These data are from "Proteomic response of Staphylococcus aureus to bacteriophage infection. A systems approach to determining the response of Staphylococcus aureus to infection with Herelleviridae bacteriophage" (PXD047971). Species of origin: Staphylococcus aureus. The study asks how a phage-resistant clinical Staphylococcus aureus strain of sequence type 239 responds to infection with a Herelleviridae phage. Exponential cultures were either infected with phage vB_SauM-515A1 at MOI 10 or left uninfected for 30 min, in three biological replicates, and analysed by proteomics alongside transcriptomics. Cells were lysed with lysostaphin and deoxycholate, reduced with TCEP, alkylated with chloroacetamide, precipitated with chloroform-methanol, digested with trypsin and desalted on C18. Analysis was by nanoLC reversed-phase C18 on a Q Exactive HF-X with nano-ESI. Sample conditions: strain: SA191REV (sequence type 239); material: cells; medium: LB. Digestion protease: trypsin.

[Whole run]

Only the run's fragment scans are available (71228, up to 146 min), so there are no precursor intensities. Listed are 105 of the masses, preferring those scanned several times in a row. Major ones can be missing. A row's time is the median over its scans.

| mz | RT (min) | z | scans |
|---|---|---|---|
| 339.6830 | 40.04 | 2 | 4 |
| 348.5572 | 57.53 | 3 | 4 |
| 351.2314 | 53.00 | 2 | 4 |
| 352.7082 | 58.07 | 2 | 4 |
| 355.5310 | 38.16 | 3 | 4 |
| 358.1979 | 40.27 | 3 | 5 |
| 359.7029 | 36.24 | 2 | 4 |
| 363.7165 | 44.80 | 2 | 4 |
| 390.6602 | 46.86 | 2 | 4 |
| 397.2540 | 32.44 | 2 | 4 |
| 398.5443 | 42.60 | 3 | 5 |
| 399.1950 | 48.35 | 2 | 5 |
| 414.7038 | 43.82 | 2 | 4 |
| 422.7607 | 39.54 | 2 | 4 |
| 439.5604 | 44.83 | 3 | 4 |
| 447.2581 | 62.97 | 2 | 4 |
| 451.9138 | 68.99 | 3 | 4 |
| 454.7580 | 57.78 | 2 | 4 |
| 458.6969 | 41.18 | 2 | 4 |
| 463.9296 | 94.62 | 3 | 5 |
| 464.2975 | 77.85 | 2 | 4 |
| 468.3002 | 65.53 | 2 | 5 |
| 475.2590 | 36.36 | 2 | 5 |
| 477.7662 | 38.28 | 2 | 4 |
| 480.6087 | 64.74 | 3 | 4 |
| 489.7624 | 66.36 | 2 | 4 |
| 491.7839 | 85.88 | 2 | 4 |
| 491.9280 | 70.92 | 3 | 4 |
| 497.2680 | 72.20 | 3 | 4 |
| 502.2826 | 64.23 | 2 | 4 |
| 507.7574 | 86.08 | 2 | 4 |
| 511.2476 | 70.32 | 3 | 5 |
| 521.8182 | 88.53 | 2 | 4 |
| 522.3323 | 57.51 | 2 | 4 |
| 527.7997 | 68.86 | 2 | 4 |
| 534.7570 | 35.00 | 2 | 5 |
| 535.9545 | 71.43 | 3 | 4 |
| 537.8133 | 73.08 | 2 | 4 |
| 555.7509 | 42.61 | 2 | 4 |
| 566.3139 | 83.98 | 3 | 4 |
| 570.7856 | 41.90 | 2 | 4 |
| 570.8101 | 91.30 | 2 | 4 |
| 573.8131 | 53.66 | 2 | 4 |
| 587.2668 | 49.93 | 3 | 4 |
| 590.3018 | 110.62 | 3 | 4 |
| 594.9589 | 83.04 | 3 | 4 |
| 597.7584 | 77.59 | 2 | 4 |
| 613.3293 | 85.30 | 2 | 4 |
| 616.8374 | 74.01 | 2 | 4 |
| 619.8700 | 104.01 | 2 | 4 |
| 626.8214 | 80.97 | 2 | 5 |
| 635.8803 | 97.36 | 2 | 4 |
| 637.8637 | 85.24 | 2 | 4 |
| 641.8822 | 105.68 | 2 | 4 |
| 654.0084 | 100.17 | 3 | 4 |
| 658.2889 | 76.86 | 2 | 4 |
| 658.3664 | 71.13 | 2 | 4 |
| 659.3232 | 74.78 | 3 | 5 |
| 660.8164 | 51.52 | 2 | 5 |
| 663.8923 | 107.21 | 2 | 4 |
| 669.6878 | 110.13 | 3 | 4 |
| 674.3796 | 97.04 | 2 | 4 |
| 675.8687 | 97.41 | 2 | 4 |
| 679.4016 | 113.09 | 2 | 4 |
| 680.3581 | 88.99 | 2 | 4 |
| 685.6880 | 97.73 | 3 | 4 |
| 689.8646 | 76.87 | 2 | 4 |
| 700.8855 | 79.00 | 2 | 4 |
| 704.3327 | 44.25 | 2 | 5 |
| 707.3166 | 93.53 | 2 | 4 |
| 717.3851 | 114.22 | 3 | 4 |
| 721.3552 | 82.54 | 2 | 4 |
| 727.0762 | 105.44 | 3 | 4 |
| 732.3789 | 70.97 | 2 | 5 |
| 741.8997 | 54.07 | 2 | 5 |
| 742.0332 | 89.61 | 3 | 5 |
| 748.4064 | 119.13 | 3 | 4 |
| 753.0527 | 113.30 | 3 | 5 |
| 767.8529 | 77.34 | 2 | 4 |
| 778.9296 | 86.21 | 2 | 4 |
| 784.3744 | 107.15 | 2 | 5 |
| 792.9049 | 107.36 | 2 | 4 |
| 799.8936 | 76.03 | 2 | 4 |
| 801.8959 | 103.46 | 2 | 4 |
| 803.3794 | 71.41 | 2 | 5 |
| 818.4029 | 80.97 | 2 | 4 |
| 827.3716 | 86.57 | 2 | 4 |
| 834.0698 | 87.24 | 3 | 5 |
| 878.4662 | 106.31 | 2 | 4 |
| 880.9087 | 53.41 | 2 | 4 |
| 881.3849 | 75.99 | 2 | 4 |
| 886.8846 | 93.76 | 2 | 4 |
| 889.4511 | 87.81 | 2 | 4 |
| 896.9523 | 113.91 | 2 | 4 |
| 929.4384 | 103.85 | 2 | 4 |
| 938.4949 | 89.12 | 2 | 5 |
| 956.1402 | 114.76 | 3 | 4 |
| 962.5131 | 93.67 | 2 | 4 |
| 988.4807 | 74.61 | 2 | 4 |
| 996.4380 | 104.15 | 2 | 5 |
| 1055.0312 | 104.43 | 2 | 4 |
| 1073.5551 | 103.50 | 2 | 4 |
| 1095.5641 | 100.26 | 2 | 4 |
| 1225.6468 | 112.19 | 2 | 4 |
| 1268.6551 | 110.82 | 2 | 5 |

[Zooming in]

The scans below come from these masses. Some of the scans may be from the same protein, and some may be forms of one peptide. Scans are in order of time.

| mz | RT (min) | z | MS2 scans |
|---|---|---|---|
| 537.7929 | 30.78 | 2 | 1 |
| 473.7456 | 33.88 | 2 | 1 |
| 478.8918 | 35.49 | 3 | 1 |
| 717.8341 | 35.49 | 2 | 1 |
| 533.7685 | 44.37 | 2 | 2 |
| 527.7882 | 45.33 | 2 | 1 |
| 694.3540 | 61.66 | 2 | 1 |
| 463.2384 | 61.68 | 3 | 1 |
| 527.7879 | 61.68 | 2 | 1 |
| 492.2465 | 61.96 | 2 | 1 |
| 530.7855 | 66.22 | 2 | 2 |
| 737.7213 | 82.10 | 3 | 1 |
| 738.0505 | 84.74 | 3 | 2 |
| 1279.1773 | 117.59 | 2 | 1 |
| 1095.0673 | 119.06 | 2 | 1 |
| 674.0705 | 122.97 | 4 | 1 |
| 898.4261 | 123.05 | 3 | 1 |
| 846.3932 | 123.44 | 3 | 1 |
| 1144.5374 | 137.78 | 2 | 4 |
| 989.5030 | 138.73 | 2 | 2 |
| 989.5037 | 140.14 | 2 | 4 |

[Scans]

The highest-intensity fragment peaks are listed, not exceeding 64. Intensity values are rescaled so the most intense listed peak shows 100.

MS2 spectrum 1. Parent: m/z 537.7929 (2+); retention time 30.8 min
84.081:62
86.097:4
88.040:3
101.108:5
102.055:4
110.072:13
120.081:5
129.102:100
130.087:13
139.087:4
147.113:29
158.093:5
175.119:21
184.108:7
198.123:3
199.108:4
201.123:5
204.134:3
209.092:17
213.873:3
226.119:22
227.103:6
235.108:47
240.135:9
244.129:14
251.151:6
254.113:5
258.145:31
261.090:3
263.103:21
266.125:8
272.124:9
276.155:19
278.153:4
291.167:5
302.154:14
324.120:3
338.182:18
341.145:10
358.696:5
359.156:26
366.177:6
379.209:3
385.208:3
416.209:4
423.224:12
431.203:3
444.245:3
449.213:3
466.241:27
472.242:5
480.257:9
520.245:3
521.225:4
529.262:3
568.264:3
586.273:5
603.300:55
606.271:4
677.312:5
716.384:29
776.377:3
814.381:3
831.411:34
What it could be:
1. KAVVAAEDSGK - highly likely, 90%
Source protein: Uncharacterized protein SAV0968 (SAV0968, Q99VC2)
Peak assignments: 84.081 (immonium K-NH3), 88.040 (immonium D), 101.108 (a1), 102.055 (immonium E), 129.102 (y1-H2O), 130.087 (y1-NH3), 147.113 (y1), 204.134 (y2), 291.167 (y3), 606.271 (y6), 677.312 (y7), 776.377 (y8)

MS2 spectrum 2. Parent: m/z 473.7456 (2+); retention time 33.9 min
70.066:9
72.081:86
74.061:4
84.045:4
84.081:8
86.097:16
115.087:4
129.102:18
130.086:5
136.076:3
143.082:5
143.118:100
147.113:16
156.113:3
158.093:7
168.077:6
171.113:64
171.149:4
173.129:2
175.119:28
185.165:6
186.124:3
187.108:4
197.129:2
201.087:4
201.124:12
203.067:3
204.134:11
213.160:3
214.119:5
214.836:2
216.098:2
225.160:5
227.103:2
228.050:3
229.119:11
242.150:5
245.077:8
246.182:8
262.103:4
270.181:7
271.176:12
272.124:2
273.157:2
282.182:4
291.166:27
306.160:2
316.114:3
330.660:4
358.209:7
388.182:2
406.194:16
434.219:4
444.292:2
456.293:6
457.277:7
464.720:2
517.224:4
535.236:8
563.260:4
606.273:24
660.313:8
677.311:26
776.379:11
Against scan 1, this peptide measures about 128.09 Da lighter. Recurring here: scan 1's y1, y2, y3, y6, y7 and y8.
What it could be:
1. AVVAAEDSGK - almost certain, 99%
Source protein: Uncharacterized protein SAV0968 (SAV0968, Q99VC2)
Peak assignments: 72.081 (immonium V), 84.045 (immonium E-H2O), 84.081 (immonium K-NH3), 115.087 (int(AA-CO)), 129.102 (y1-H2O), 130.086 (y1-NH3), 143.082 (int(AA)), 143.118 (a2), 147.113 (y1), 171.113 (b2), 186.124 (y2-H2O), 187.108 (y2-NH3), 201.087 (int(AE)), 203.067 (int(DS)), 204.134 (y2), 242.150 (int(VAA)), 245.077 (int(ED)), 270.181 (b3), 272.124 (int(AAE)), 273.157 (y3-H2O), 291.166 (y3), 316.114 (int(AED)), 388.182 (y4-H2O), 406.194 (y4), 517.224 (y5-H2O), 535.236 (y5), 606.273 (y6), 677.311 (y7), 776.379 (y8)

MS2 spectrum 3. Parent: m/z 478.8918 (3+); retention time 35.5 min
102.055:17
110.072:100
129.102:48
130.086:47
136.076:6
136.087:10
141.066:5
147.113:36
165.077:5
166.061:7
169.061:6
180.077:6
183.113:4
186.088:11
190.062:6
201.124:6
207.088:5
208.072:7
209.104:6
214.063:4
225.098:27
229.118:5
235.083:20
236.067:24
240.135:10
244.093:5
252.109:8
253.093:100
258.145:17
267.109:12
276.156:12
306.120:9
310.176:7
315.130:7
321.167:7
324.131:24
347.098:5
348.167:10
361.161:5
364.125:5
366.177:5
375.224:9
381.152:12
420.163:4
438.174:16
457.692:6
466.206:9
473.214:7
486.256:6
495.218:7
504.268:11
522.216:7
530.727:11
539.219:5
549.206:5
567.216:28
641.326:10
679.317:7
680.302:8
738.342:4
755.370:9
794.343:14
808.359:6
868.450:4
What it could be:
1. DHANELNHEVEK - almost certain, 99%
Source protein: Uncharacterized protein SAV0968 (SAV0968, Q99VC2)
Peak assignments: 102.055 (immonium E), 110.072 (immonium H), 129.102 (y1-H2O), 130.086 (y1-NH3), 147.113 (y1), 186.088 (int(AN)), 201.124 (int(EV-CO)), 209.104 (int(HA)), 225.098 (a2), 229.118 (int(EV)), 235.083 (b2-H2O), 244.093 (int(NE)), 252.109 (int(NH)), 253.093 (b2), 258.145 (y2-H2O), 267.109 (int(HE)), 276.156 (y2), 306.120 (b3-H2O), 315.130 (int(ANE)), 321.167 (y5++), 324.131 (b3), 348.167 (int(HEV-H2O)), 366.177 (int(HEV)), 375.224 (y3), 381.152 (int(NHE)), 420.163 (b4-H2O), 438.174 (b4), 457.692 (b8-NH3++), 466.206 (b8++), 473.214 (parent-NH3+++), 486.256 (y4-H2O), 495.218 (int(HEVE)), 504.268 (y4), 522.216 (b9-NH3++), 530.727 (b9++), 539.219 (a5), 549.206 (b5-H2O), 567.216 (b5), 641.326 (y5), 680.302 (b6), 738.342 (y6-NH3), 755.370 (y6), 794.343 (b7), 868.450 (y7)

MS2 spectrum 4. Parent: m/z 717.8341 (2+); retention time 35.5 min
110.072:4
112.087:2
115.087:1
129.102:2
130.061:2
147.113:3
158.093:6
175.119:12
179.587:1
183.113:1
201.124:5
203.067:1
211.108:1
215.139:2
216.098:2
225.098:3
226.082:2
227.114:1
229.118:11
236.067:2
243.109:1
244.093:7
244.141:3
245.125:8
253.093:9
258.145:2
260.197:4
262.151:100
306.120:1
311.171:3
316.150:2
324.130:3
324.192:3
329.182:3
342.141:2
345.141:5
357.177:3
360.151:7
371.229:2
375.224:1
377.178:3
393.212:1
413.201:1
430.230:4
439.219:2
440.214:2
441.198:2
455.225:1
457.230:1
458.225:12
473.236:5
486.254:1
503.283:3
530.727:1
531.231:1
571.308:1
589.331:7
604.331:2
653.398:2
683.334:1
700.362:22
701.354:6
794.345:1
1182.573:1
The same neutral mass as scan 3, in a different charge state and at about the same time. Shared peaks include scan 3's b2, b3, b7, b9++, y1 and y3.
What it could be:
1. DHANELNHEVEK - highly likely, 90%
Source protein: Uncharacterized protein SAV0968 (SAV0968, Q99VC2)
Peak assignments: 110.072 (immonium H), 129.102 (y1-H2O), 147.113 (y1), 225.098 (a2), 253.093 (b2), 258.145 (y2-H2O), 306.120 (b3-H2O), 324.130 (b3), 375.224 (y3), 486.254 (y4-H2O), 530.727 (b9++), 531.231 (b9++ isotope), 794.345 (b7), 1182.573 (y10)

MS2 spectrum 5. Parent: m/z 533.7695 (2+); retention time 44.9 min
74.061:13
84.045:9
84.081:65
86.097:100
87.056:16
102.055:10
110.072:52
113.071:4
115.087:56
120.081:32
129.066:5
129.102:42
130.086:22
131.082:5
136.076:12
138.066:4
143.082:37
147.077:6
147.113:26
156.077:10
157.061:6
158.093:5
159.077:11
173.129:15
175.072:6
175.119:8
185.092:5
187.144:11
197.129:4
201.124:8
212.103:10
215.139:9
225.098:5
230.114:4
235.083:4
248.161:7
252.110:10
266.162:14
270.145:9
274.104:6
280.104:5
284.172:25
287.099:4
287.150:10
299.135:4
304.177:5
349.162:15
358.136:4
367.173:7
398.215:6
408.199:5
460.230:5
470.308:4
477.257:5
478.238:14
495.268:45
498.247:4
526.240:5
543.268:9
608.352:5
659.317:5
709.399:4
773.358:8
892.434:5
What it could be:
1. GDNATIPNHK - almost certain, 99%
Source protein: Uncharacterized protein SAV0968 (SAV0968, Q99VC2)
Peak assignments: 74.061 (immonium T), 84.081 (immonium K-NH3), 86.097 (immonium L/I), 87.056 (immonium N), 110.072 (immonium H), 129.102 (y1-H2O), 130.086 (y1-NH3), 147.113 (y1), 266.162 (y2-H2O), 284.172 (y2), 287.099 (b3), 349.162 (int(PNH)), 358.136 (b4), 398.215 (y3), 477.257 (y4-H2O), 478.238 (y4-NH3), 495.268 (y4), 608.352 (y5), 709.399 (y6)

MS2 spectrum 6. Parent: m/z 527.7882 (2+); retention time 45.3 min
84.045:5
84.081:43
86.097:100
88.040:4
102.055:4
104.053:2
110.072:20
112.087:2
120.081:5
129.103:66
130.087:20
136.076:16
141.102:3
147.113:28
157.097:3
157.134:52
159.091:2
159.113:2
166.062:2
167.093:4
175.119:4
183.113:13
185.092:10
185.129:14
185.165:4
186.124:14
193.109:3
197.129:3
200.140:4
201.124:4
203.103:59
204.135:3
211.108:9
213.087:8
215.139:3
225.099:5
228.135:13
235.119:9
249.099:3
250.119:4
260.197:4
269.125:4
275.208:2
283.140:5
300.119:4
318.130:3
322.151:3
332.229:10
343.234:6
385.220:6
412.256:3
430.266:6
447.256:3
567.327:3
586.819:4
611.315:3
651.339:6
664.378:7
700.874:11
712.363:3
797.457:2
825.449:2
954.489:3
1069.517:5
What it could be:
1. INYPHSPVK - almost certain, 99%
Source protein: Acetate kinase (ackA, Q99TF2)
Peak assignments: 84.081 (immonium K-NH3), 86.097 (immonium L/I), 110.072 (immonium H), 129.103 (y1-H2O), 130.087 (y1-NH3), 136.076 (immonium Y), 147.113 (y1), 200.140 (a2), 211.108 (b2-NH3), 228.135 (b2), 322.151 (int(PHS)), 343.234 (y3), 412.256 (y4-H2O), 430.266 (y4), 567.327 (y5), 664.378 (y6)

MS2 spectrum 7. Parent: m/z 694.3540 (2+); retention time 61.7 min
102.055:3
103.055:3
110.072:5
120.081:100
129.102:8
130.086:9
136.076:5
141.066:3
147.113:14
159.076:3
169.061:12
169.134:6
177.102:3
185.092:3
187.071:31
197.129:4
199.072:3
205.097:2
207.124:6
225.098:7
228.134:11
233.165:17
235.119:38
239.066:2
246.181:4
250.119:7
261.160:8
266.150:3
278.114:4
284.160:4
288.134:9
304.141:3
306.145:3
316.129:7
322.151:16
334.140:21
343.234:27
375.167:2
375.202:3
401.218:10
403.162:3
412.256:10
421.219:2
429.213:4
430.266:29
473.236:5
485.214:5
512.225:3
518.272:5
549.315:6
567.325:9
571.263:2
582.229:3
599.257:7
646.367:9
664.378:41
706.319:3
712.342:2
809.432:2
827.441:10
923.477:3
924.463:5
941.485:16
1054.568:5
Against scan 6, the neutral mass is about 333.13 Da heavier. Recurring here: that scan's y1, y3, y4, y5 and y6.
What it could be:
1. EGFINYPHSPVK - almost certain, 99%
Source protein: Acetate kinase (ackA, Q99TF2)
Peak assignments: 102.055 (a1), 110.072 (immonium H), 120.081 (immonium F), 129.102 (y1-H2O), 130.086 (y1-NH3), 136.076 (immonium Y), 147.113 (y1), 159.076 (a2), 169.061 (b2-H2O), 169.134 (int(PV-CO)), 177.102 (int(GF-CO)), 185.092 (int(SP)), 187.071 (b2), 197.129 (int(PV)), 205.097 (int(GF)), 207.124 (int(PH-CO)), 225.098 (int(HS)), 228.134 (int(IN)), 233.165 (int(FI-CO)), 235.119 (int(PH)), 246.181 (y2), 250.119 (int(NY-CO)), 261.160 (int(FI)), 266.150 (int(SPV-H2O)), 278.114 (int(NY)), 284.160 (int(SPV)), 304.141 (int(PHS-H2O)), 306.145 (a3), 316.129 (b3-H2O), 322.151 (int(PHS)), 334.140 (b3), 343.234 (y3), 375.167 (int(NYP)), 375.202 (int(FIN)), 412.256 (y4-H2O), 421.219 (int(HSPV)), 429.213 (b4-H2O), 430.266 (y4), 485.214 (int(YPHS)), 512.225 (int(NYPH)), 518.272 (int(PHSPV)), 549.315 (y5-H2O), 567.325 (y5), 646.367 (y6-H2O), 664.378 (y6), 706.319 (b6-H2O), 809.432 (y7-H2O), 827.441 (y7), 923.477 (y8-H2O), 924.463 (y8-NH3), 941.485 (y8), 1054.568 (y9)

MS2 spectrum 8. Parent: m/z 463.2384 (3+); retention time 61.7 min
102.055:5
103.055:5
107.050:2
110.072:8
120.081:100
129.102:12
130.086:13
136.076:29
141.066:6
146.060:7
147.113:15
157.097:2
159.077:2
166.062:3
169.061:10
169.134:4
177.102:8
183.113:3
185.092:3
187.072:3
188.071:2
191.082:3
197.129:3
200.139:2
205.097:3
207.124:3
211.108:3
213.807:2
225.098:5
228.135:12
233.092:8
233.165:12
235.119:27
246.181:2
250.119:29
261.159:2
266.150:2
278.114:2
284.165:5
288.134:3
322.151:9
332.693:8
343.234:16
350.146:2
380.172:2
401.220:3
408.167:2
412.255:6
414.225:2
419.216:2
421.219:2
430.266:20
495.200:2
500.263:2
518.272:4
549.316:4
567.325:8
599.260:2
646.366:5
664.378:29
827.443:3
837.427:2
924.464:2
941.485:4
The same neutral mass as scan 7, in a different charge state and at about the same time. The peaks in common include scan 7's y1, y2, y3, y4, y5, y6, y7 and y8.
What it could be:
1. EGFINYPHSPVK - almost certain, 99%
Source protein: Acetate kinase (ackA, Q99TF2)
Peak assignments: 102.055 (a1), 110.072 (immonium H), 120.081 (immonium F), 129.102 (y1-H2O), 130.086 (y1-NH3), 136.076 (immonium Y), 147.113 (y1), 157.097 (int(SP-CO)), 159.077 (a2), 169.061 (b2-H2O), 169.134 (int(PV-CO)), 177.102 (int(GF-CO)), 185.092 (int(SP)), 187.072 (b2), 197.129 (int(PV)), 200.139 (int(IN-CO)), 205.097 (int(GF)), 207.124 (y4-NH3++), 225.098 (int(HS)), 228.135 (int(IN)), 233.165 (int(FI-CO)), 235.119 (int(PH)), 246.181 (y2), 250.119 (int(NY-CO)), 261.159 (int(FI)), 278.114 (int(NY)), 284.165 (y5++), 322.151 (int(PHS)), 332.693 (y6++), 343.234 (y3), 401.220 (y10+++), 412.255 (y4-H2O), 414.225 (y7++), 421.219 (int(HSPV)), 430.266 (y4), 518.272 (int(PHSPV)), 549.316 (y5-H2O), 567.325 (y5), 646.366 (y6-H2O), 664.378 (y6), 827.443 (y7), 924.464 (y8-NH3), 941.485 (y8)

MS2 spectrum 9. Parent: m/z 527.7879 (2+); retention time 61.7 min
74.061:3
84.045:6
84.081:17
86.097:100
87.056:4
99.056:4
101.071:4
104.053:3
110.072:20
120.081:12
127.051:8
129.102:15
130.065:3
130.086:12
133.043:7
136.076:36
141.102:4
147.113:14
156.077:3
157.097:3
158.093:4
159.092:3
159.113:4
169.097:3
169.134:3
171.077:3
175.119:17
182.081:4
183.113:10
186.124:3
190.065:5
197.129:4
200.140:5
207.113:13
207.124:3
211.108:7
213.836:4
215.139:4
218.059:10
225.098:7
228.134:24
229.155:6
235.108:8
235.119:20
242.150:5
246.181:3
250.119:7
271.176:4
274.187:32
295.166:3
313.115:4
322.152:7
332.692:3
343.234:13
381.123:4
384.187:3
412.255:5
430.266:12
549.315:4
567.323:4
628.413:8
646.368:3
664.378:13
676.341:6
Same precursor as scan 6, but 16 min later. The peaks in common include that scan's b2, y1, y3, y4, y5 and y6.
What it could be:
1. INYPHSPVK - almost certain, 99%
Source protein: Acetate kinase (ackA, Q99TF2)
Peak assignments: 84.081 (immonium K-NH3), 86.097 (immonium L/I), 87.056 (immonium N), 110.072 (immonium H), 129.102 (y1-H2O), 130.086 (y1-NH3), 136.076 (immonium Y), 147.113 (y1), 169.134 (int(PV-CO)), 197.129 (int(PV)), 200.140 (a2), 207.124 (y4-NH3++), 211.108 (b2-NH3), 225.098 (int(HS)), 228.134 (b2), 229.155 (y2-NH3), 235.119 (int(PH)), 246.181 (y2), 322.152 (int(PHS)), 332.692 (y6++), 343.234 (y3), 412.255 (y4-H2O), 430.266 (y4), 549.315 (y5-H2O), 567.323 (y5), 646.368 (y6-H2O), 664.378 (y6)

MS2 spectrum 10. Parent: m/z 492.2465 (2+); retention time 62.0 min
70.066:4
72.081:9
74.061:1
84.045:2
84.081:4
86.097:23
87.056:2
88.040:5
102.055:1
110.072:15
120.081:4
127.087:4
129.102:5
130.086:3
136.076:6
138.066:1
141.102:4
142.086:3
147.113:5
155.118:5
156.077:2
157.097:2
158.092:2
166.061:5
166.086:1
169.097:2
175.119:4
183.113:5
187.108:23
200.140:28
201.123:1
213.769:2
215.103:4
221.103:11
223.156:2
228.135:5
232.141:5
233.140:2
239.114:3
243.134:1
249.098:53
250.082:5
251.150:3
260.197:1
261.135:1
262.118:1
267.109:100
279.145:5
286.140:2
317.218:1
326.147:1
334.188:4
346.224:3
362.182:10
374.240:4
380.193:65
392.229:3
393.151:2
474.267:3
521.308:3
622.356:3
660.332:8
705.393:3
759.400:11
What it could be:
1. DVM(+15.99)TFGGLK - almost certain, 99%
Source protein: Acetate kinase (ackA, Q99TF2)
Peak assignments: 72.081 (immonium V), 74.061 (immonium T), 84.081 (immonium K-NH3), 86.097 (immonium L/I), 88.040 (a1), 120.081 (immonium F), 129.102 (y1-H2O), 130.086 (y1-NH3), 147.113 (y1), 187.108 (a2), 215.103 (b2), 260.197 (y2), 317.218 (y3), 374.240 (y4), 521.308 (y5), 622.356 (y6), 705.393 (y7-CH4SO)

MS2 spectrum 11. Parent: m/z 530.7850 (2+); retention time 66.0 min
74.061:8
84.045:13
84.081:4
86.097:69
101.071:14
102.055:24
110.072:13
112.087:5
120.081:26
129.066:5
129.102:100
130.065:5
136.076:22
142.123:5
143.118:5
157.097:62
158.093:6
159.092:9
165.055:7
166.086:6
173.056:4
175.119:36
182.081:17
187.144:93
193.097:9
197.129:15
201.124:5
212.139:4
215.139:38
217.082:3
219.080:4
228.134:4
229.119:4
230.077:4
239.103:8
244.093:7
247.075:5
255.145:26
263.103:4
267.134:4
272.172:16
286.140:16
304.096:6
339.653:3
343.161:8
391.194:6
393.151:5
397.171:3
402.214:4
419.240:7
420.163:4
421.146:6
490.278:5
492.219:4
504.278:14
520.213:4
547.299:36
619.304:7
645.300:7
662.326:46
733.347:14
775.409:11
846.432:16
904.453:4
What it could be:
1. TIINDITDR - almost certain, 99%
Source protein: Uncharacterized protein SAV0968 (SAV0968, Q99VC2)
Peak assignments: 74.061 (a1), 86.097 (immonium L/I), 112.087 (immonium R-NH3), 158.093 (y1-NH3), 175.119 (y1), 187.144 (a2), 197.129 (b2-H2O), 215.139 (b2), 343.161 (int(IND)), 391.194 (y3), 504.278 (y4), 619.304 (y5), 733.347 (y6), 846.432 (y7)

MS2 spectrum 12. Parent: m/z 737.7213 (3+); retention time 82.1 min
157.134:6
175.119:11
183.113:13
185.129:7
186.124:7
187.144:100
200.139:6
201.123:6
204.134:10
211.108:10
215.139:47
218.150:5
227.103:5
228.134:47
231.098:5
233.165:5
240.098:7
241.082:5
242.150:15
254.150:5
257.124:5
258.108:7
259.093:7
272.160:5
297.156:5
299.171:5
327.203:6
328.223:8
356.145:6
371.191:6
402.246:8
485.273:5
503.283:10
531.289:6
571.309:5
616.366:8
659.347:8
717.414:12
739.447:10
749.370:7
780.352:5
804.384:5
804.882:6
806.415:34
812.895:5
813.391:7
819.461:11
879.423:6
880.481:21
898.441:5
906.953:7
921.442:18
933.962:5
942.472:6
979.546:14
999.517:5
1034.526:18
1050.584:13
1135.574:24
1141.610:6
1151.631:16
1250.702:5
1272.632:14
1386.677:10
What it could be:
1. TLLAGLQQNHTLDFQEQVR - almost certain, 99%
Source protein: Uncharacterized protein SAV0968 (SAV0968, Q99VC2)
Peak assignments: 157.134 (int(LA-CO)), 175.119 (y1), 185.129 (int(LA)), 187.144 (a2), 200.139 (int(QV-CO)), 215.139 (b2), 228.134 (int(QV)), 240.098 (int(QE-H2O)), 242.150 (int(LQ)), 257.124 (int(QQ)), 258.108 (int(QE)), 299.171 (int(GLQ)), 328.223 (b3), 402.246 (y3), 531.289 (y4), 659.347 (y5), 806.415 (y6), 812.895 (y13-H2O++), 813.391 (y13-NH3++), 898.441 (y15-NH3++), 906.953 (y15++), 921.442 (y7), 933.962 (y16-NH3++), 942.472 (y16++), 1034.526 (y8), 1135.574 (y9), 1272.632 (y10), 1386.677 (y11)

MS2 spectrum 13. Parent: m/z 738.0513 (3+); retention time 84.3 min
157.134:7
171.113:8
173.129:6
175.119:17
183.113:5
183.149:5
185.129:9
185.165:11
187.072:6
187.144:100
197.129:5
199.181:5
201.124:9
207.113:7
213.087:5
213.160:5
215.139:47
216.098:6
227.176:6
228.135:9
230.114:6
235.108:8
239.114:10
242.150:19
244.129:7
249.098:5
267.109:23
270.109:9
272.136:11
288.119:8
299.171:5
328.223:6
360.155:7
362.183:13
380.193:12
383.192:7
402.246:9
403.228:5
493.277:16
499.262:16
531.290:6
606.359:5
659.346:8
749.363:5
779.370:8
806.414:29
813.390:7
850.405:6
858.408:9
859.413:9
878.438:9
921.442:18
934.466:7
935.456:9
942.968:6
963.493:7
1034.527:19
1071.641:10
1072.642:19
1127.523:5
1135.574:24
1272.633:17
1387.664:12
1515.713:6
Compared with scan 12, the neutral mass is about 0.99 Da heavier. The peaks in common include that scan's y3, y4, y5, y6, y7, y8, y9 and y10. Shifted by that mass, divided by the ion's charge: that scan's y11 to 1387.664, y16++ to 942.968.
What it could be:
1. TLLAGLQQN(+0.98)HTLDFQEQVR - highly likely, 90%
2. TLLAGLQQ(+0.98)NHTLDFQEQVR - less likely, 5%
Source protein: Uncharacterized protein SAV0968 (SAV0968, Q99VC2)
Peak assignments for the leading candidate: 157.134 (int(LA-CO)), 171.113 (int(GL)), 175.119 (y1), 185.129 (int(LA)), 187.144 (a2), 197.129 (b2-H2O), 199.181 (int(LL-CO)), 215.139 (b2), 227.176 (int(LL)), 228.135 (int(QV)), 239.114 (int(HT)), 242.150 (int(LQ)), 299.171 (int(GLQ)), 328.223 (b3), 402.246 (y3), 531.290 (y4), 659.346 (y5), 749.363 (y12-H2O++), 806.414 (y6), 813.390 (y13-H2O++), 921.442 (y7), 942.968 (y16++), 1034.527 (y8), 1135.574 (y9), 1272.633 (y10), 1387.664 (y11), 1515.713 (y12)

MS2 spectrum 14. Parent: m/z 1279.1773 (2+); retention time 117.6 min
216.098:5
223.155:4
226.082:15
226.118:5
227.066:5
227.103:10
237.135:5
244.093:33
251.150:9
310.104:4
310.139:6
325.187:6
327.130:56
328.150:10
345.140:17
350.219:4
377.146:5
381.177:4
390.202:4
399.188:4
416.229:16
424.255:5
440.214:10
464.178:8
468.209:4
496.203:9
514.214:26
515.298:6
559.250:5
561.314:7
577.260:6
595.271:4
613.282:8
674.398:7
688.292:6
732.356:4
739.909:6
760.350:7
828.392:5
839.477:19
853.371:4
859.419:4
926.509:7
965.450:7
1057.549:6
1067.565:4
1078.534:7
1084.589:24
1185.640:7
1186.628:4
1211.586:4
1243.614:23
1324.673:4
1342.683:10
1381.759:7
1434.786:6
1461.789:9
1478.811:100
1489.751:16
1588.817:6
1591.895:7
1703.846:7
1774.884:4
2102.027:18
What it could be:
1. ISFNDIEFLPPVTPPNNVIAFGR - highly likely, 90%
Source protein: Uncharacterized protein SAV0968 (SAV0968, Q99VC2)
Peak assignments: 377.146 (int(FND)), 390.202 (int(IEF)), 464.178 (int(SFND)), 559.250 (b5-H2O), 577.260 (b5), 739.909 (y14++), 1067.565 (y10-NH3), 1084.589 (y10), 1185.640 (y11), 1381.759 (y13), 1461.789 (y14-NH3), 1478.811 (y14), 1591.895 (y15)

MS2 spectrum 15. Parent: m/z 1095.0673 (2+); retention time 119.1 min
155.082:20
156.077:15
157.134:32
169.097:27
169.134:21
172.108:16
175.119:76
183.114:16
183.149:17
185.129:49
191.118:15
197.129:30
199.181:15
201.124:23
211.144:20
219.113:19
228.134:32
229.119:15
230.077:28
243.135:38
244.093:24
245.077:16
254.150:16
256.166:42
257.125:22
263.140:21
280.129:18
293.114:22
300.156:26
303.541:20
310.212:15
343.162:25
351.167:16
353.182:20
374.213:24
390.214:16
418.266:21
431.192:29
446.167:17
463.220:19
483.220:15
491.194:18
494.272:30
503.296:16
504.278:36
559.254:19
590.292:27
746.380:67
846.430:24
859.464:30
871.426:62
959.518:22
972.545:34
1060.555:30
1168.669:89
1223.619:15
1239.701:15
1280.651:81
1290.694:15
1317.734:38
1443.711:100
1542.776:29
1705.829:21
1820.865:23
Compared with scan 11, this peptide measures about 1128.56 Da heavier. The peaks in common include scan 11's y1, y4 and y7.
What it could be:
1. ALALDYVYGYTIINDITDR - highly likely, 90%
Source protein: Uncharacterized protein SAV0968 (SAV0968, Q99VC2)
Peak assignments: 157.134 (a2), 175.119 (y1), 185.129 (b2), 256.166 (b3), 300.156 (int(ALD)), 343.162 (int(IND)), 463.220 (int(ALDY)), 483.220 (int(YVYG)), 504.278 (y4), 846.430 (y7), 959.518 (y8), 1060.555 (y9), 1223.619 (y10), 1280.651 (y11), 1443.711 (y12), 1542.776 (y13), 1705.829 (y14), 1820.865 (y15)

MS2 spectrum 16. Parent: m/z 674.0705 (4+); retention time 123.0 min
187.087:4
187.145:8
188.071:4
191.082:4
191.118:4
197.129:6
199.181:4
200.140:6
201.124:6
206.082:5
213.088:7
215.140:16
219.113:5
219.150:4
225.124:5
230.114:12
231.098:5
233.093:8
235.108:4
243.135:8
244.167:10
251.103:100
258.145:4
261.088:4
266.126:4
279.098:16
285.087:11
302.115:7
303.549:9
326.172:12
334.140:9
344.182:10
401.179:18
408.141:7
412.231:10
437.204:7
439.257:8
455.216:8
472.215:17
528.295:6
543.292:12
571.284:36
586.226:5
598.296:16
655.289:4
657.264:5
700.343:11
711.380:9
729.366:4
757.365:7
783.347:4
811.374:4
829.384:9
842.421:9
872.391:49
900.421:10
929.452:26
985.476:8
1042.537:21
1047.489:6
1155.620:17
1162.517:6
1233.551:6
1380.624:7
What it could be:
1. REDAVWDLTQVFADFAEGDFHPK - almost certain, 99%
Source protein: Uncharacterized protein SAV0968 (SAV0968, Q99VC2)
Peak assignments: 191.118 (y3++), 244.167 (y2), 334.140 (int(FAD)), 401.179 (b3), 472.215 (b4), 528.295 (y4), 543.292 (a5), 571.284 (b5), 700.343 (y6), 729.366 (a6), 757.365 (b6), 811.374 (y7-H2O), 829.384 (y7), 872.391 (b7), 900.421 (y8), 985.476 (b8), 1047.489 (y9), 1162.517 (y10), 1233.551 (y11), 1380.624 (y12)

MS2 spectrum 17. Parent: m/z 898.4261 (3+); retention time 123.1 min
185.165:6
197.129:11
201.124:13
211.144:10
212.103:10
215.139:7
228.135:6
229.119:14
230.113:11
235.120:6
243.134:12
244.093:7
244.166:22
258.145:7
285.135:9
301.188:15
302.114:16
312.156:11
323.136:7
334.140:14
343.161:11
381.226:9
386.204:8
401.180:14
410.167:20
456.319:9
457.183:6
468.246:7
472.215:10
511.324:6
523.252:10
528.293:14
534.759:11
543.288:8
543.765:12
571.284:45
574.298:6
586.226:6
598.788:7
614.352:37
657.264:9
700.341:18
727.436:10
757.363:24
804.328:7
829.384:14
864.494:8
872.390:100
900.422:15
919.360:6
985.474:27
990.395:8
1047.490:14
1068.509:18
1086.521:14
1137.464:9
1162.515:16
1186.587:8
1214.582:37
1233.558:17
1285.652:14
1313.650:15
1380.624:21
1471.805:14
The same neutral mass as scan 16, at another charge and at about the same time. Shared peaks include scan 16's y4, y6, y7, y8, y9, y10, y11 and y12.
What it could be:
1. REDAVWDLTQVFADFAEGDFHPK - almost certain, 99%
Source protein: Uncharacterized protein SAV0968 (SAV0968, Q99VC2)
Peak assignments: 197.129 (int(LT-H2O)), 201.124 (int(DL-CO)), 212.103 (int(TQ-H2O)), 215.139 (int(LT)), 228.135 (int(QV)), 229.119 (int(DL)), 230.113 (int(TQ)), 235.120 (int(HP)), 244.166 (y2), 285.135 (int(FH)), 302.114 (int(WD)), 334.140 (int(FAD)), 381.226 (y3), 401.180 (b3), 457.183 (int(GDFH)), 472.215 (b4), 528.293 (y4), 534.759 (b9-H2O++), 543.288 (a5), 543.765 (b9++), 571.284 (b5), 598.788 (b10-H2O++), 700.341 (y6), 757.363 (b6), 829.384 (y7), 872.390 (b7), 900.422 (y8), 985.474 (b8), 1047.490 (y9), 1068.509 (b9-H2O), 1086.521 (b9), 1162.515 (y10), 1186.587 (a10), 1214.582 (b10), 1233.558 (y11), 1285.652 (a11), 1313.650 (b11), 1380.624 (y12)

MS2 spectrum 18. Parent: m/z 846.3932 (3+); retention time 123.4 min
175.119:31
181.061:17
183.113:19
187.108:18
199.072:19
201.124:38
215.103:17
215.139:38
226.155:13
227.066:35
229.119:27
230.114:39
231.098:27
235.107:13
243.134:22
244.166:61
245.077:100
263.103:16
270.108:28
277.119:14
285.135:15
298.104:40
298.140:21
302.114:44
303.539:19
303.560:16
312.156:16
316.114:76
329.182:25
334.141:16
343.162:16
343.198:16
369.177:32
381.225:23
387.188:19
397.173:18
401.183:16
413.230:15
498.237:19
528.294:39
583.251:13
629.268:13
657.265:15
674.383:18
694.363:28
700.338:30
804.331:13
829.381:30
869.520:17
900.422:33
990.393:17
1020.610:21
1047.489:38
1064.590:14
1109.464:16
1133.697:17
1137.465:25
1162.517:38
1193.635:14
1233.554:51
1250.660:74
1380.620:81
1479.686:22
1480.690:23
Compared with scan 16, the neutral mass is about 156.10 Da lighter. Recurring here: that scan's y2, y4, y6, y8, y9, y10, y11 and y12. Shifted by that mass: that scan's b3 to 245.077 (b2 here), b4 to 316.114 (b3 here), b8 to 829.381 (b7 here).
What it could be:
1. EDAVWDLTQVFADFAEGDFHPK - almost certain, 99%
Source protein: Uncharacterized protein SAV0968 (SAV0968, Q99VC2)
Peak assignments: 201.124 (int(DL-CO)), 215.139 (int(LT)), 226.155 (y2-H2O), 227.066 (b2-H2O), 229.119 (int(DL)), 230.114 (int(TQ)), 235.107 (int(DF-CO)), 244.166 (y2), 245.077 (b2), 263.103 (int(DF)), 285.135 (int(FH)), 298.104 (b3-H2O), 302.114 (int(WD)), 316.114 (b3), 329.182 (int(TQV)), 334.141 (int(FAD)), 343.198 (int(LTQ)), 381.225 (y3), 397.173 (b4-H2O), 401.183 (int(VWD)), 528.294 (y4), 583.251 (b5-H2O), 700.338 (y6), 829.381 (b7), 900.422 (y8), 1047.489 (y9), 1162.517 (y10), 1233.554 (y11), 1380.620 (y12), 1479.686 (y13), 1480.690 (y13 isotope)

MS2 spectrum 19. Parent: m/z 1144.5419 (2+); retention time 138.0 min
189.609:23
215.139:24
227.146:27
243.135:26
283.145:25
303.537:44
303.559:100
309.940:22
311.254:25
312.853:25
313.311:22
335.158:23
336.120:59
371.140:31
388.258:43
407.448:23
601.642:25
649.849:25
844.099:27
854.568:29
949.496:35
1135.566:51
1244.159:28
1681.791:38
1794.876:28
What it could be: unidentified

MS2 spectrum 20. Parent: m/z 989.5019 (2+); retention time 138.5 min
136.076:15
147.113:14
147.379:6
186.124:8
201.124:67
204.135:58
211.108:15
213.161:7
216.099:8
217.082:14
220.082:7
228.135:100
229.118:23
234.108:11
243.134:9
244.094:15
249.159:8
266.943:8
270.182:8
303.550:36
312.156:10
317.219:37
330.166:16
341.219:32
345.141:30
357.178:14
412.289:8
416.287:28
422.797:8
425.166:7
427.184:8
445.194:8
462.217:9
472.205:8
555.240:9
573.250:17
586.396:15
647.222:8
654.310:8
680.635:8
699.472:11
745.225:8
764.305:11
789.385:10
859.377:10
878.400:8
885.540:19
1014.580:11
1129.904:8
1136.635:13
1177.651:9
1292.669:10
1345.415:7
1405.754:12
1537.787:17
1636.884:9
What it could be:
1. DITDQLDYEGELGIVIGK - almost certain, 99%
Source protein: Uncharacterized protein SAV0968 (SAV0968, Q99VC2)
Peak assignments: 136.076 (immonium Y), 147.113 (y1), 186.124 (y2-H2O), 201.124 (a2), 204.135 (y2), 211.108 (b2-H2O), 213.161 (int(IV)), 216.099 (int(DQ-CO)), 217.082 (int(TD)), 229.118 (b2), 243.134 (int(EL)), 244.094 (int(DQ)), 270.182 (int(GIV)), 312.156 (b3-H2O), 317.219 (y3), 330.166 (b3), 345.141 (int(TDQ)), 357.178 (int(DQL)), 416.287 (y4), 427.184 (b4-H2O), 445.194 (b4), 472.205 (int(DQLD)), 555.240 (b5-H2O), 573.250 (b5), 586.396 (y6), 699.472 (y7), 885.540 (y9), 1014.580 (y10), 1177.651 (y11), 1292.669 (y12), 1405.754 (y13)

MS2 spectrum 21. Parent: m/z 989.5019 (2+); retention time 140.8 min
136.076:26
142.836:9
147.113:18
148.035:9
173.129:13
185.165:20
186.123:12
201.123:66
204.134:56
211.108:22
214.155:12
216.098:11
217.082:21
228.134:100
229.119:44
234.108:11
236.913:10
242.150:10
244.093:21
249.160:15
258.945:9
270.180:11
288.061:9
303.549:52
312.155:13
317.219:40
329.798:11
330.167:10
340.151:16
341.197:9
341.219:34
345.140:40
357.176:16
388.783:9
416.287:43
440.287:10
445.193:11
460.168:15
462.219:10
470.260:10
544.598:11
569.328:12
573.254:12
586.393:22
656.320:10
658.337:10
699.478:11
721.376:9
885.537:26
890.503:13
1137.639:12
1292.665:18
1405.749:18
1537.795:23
The same precursor as scan 20, but 2 min later. The peaks in common include that scan's y2, y3, y4, y6, y7, y9, y12 and y13.
What it could be:
1. DITDQLDYEGELGIVIGK - almost certain, 99%
Source protein: Uncharacterized protein SAV0968 (SAV0968, Q99VC2)
Peak assignments: 136.076 (immonium Y), 147.113 (y1), 186.123 (y2-H2O), 201.123 (a2), 204.134 (y2), 211.108 (b2-H2O), 214.155 (int(QL-CO)), 216.098 (int(DQ-CO)), 217.082 (int(TD)), 229.119 (b2), 242.150 (int(QL)), 244.093 (int(DQ)), 270.180 (int(GIV)), 312.155 (b3-H2O), 317.219 (y3), 330.167 (b3), 345.140 (int(TDQ)), 357.176 (int(DQL)), 416.287 (y4), 445.193 (b4), 573.254 (b5), 586.393 (y6), 699.478 (y7), 885.537 (y9), 1292.665 (y12), 1405.749 (y13)

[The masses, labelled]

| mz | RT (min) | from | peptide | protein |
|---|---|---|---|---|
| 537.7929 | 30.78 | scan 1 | KAVVAAEDSGK | SAV0968 |
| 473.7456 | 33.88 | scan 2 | AVVAAEDSGK | SAV0968 |
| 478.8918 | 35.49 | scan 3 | DHANELNHEVEK | SAV0968 |
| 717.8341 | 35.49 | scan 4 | DHANELNHEVEK | SAV0968 |
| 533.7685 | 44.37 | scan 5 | GDNATIPNHK | SAV0968 |
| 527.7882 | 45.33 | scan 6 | INYPHSPVK | ackA |
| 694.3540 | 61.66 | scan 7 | EGFINYPHSPVK | ackA |
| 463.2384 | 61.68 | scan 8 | EGFINYPHSPVK | ackA |
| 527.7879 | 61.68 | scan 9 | INYPHSPVK | ackA |
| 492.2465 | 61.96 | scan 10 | DVM(+15.99)TFGGLK | ackA |
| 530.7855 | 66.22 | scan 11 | TIINDITDR | SAV0968 |
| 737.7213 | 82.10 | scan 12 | TLLAGLQQNHTLDFQEQVR | SAV0968 |
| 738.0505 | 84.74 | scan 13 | TLLAGLQQN(+0.98)HTLDFQEQVR (site uncertain) | SAV0968 |
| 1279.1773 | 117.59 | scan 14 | ISFNDIEFLPPVTPPNNVIAFGR | SAV0968 |
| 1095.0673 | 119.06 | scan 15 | ALALDYVYGYTIINDITDR | SAV0968 |
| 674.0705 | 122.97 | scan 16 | REDAVWDLTQVFADFAEGDFHPK | SAV0968 |
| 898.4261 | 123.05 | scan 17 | REDAVWDLTQVFADFAEGDFHPK | SAV0968 |
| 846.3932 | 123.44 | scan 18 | EDAVWDLTQVFADFAEGDFHPK | SAV0968 |
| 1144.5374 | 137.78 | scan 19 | no label | - |
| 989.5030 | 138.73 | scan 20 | DITDQLDYEGELGIVIGK | SAV0968 |
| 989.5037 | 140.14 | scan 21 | DITDQLDYEGELGIVIGK | SAV0968 |

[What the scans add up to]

- Scans 1, 2, 3, 4, 5, 11, 12, 13, 14, 15, 16, 17, 18, 20 and 21: 11 peptides of Uncharacterized protein SAV0968 (SAV0968, Q99VC2). These scans cover residues 20-72, 78-100, 104-115, 128-155 and 163-181 of its 300 residues.
- Scans 6, 7, 8, 9 and 10: 3 peptides of Acetate kinase (ackA, Q99TF2). These scans cover residues 366-377 and 392-400 of its 400 residues.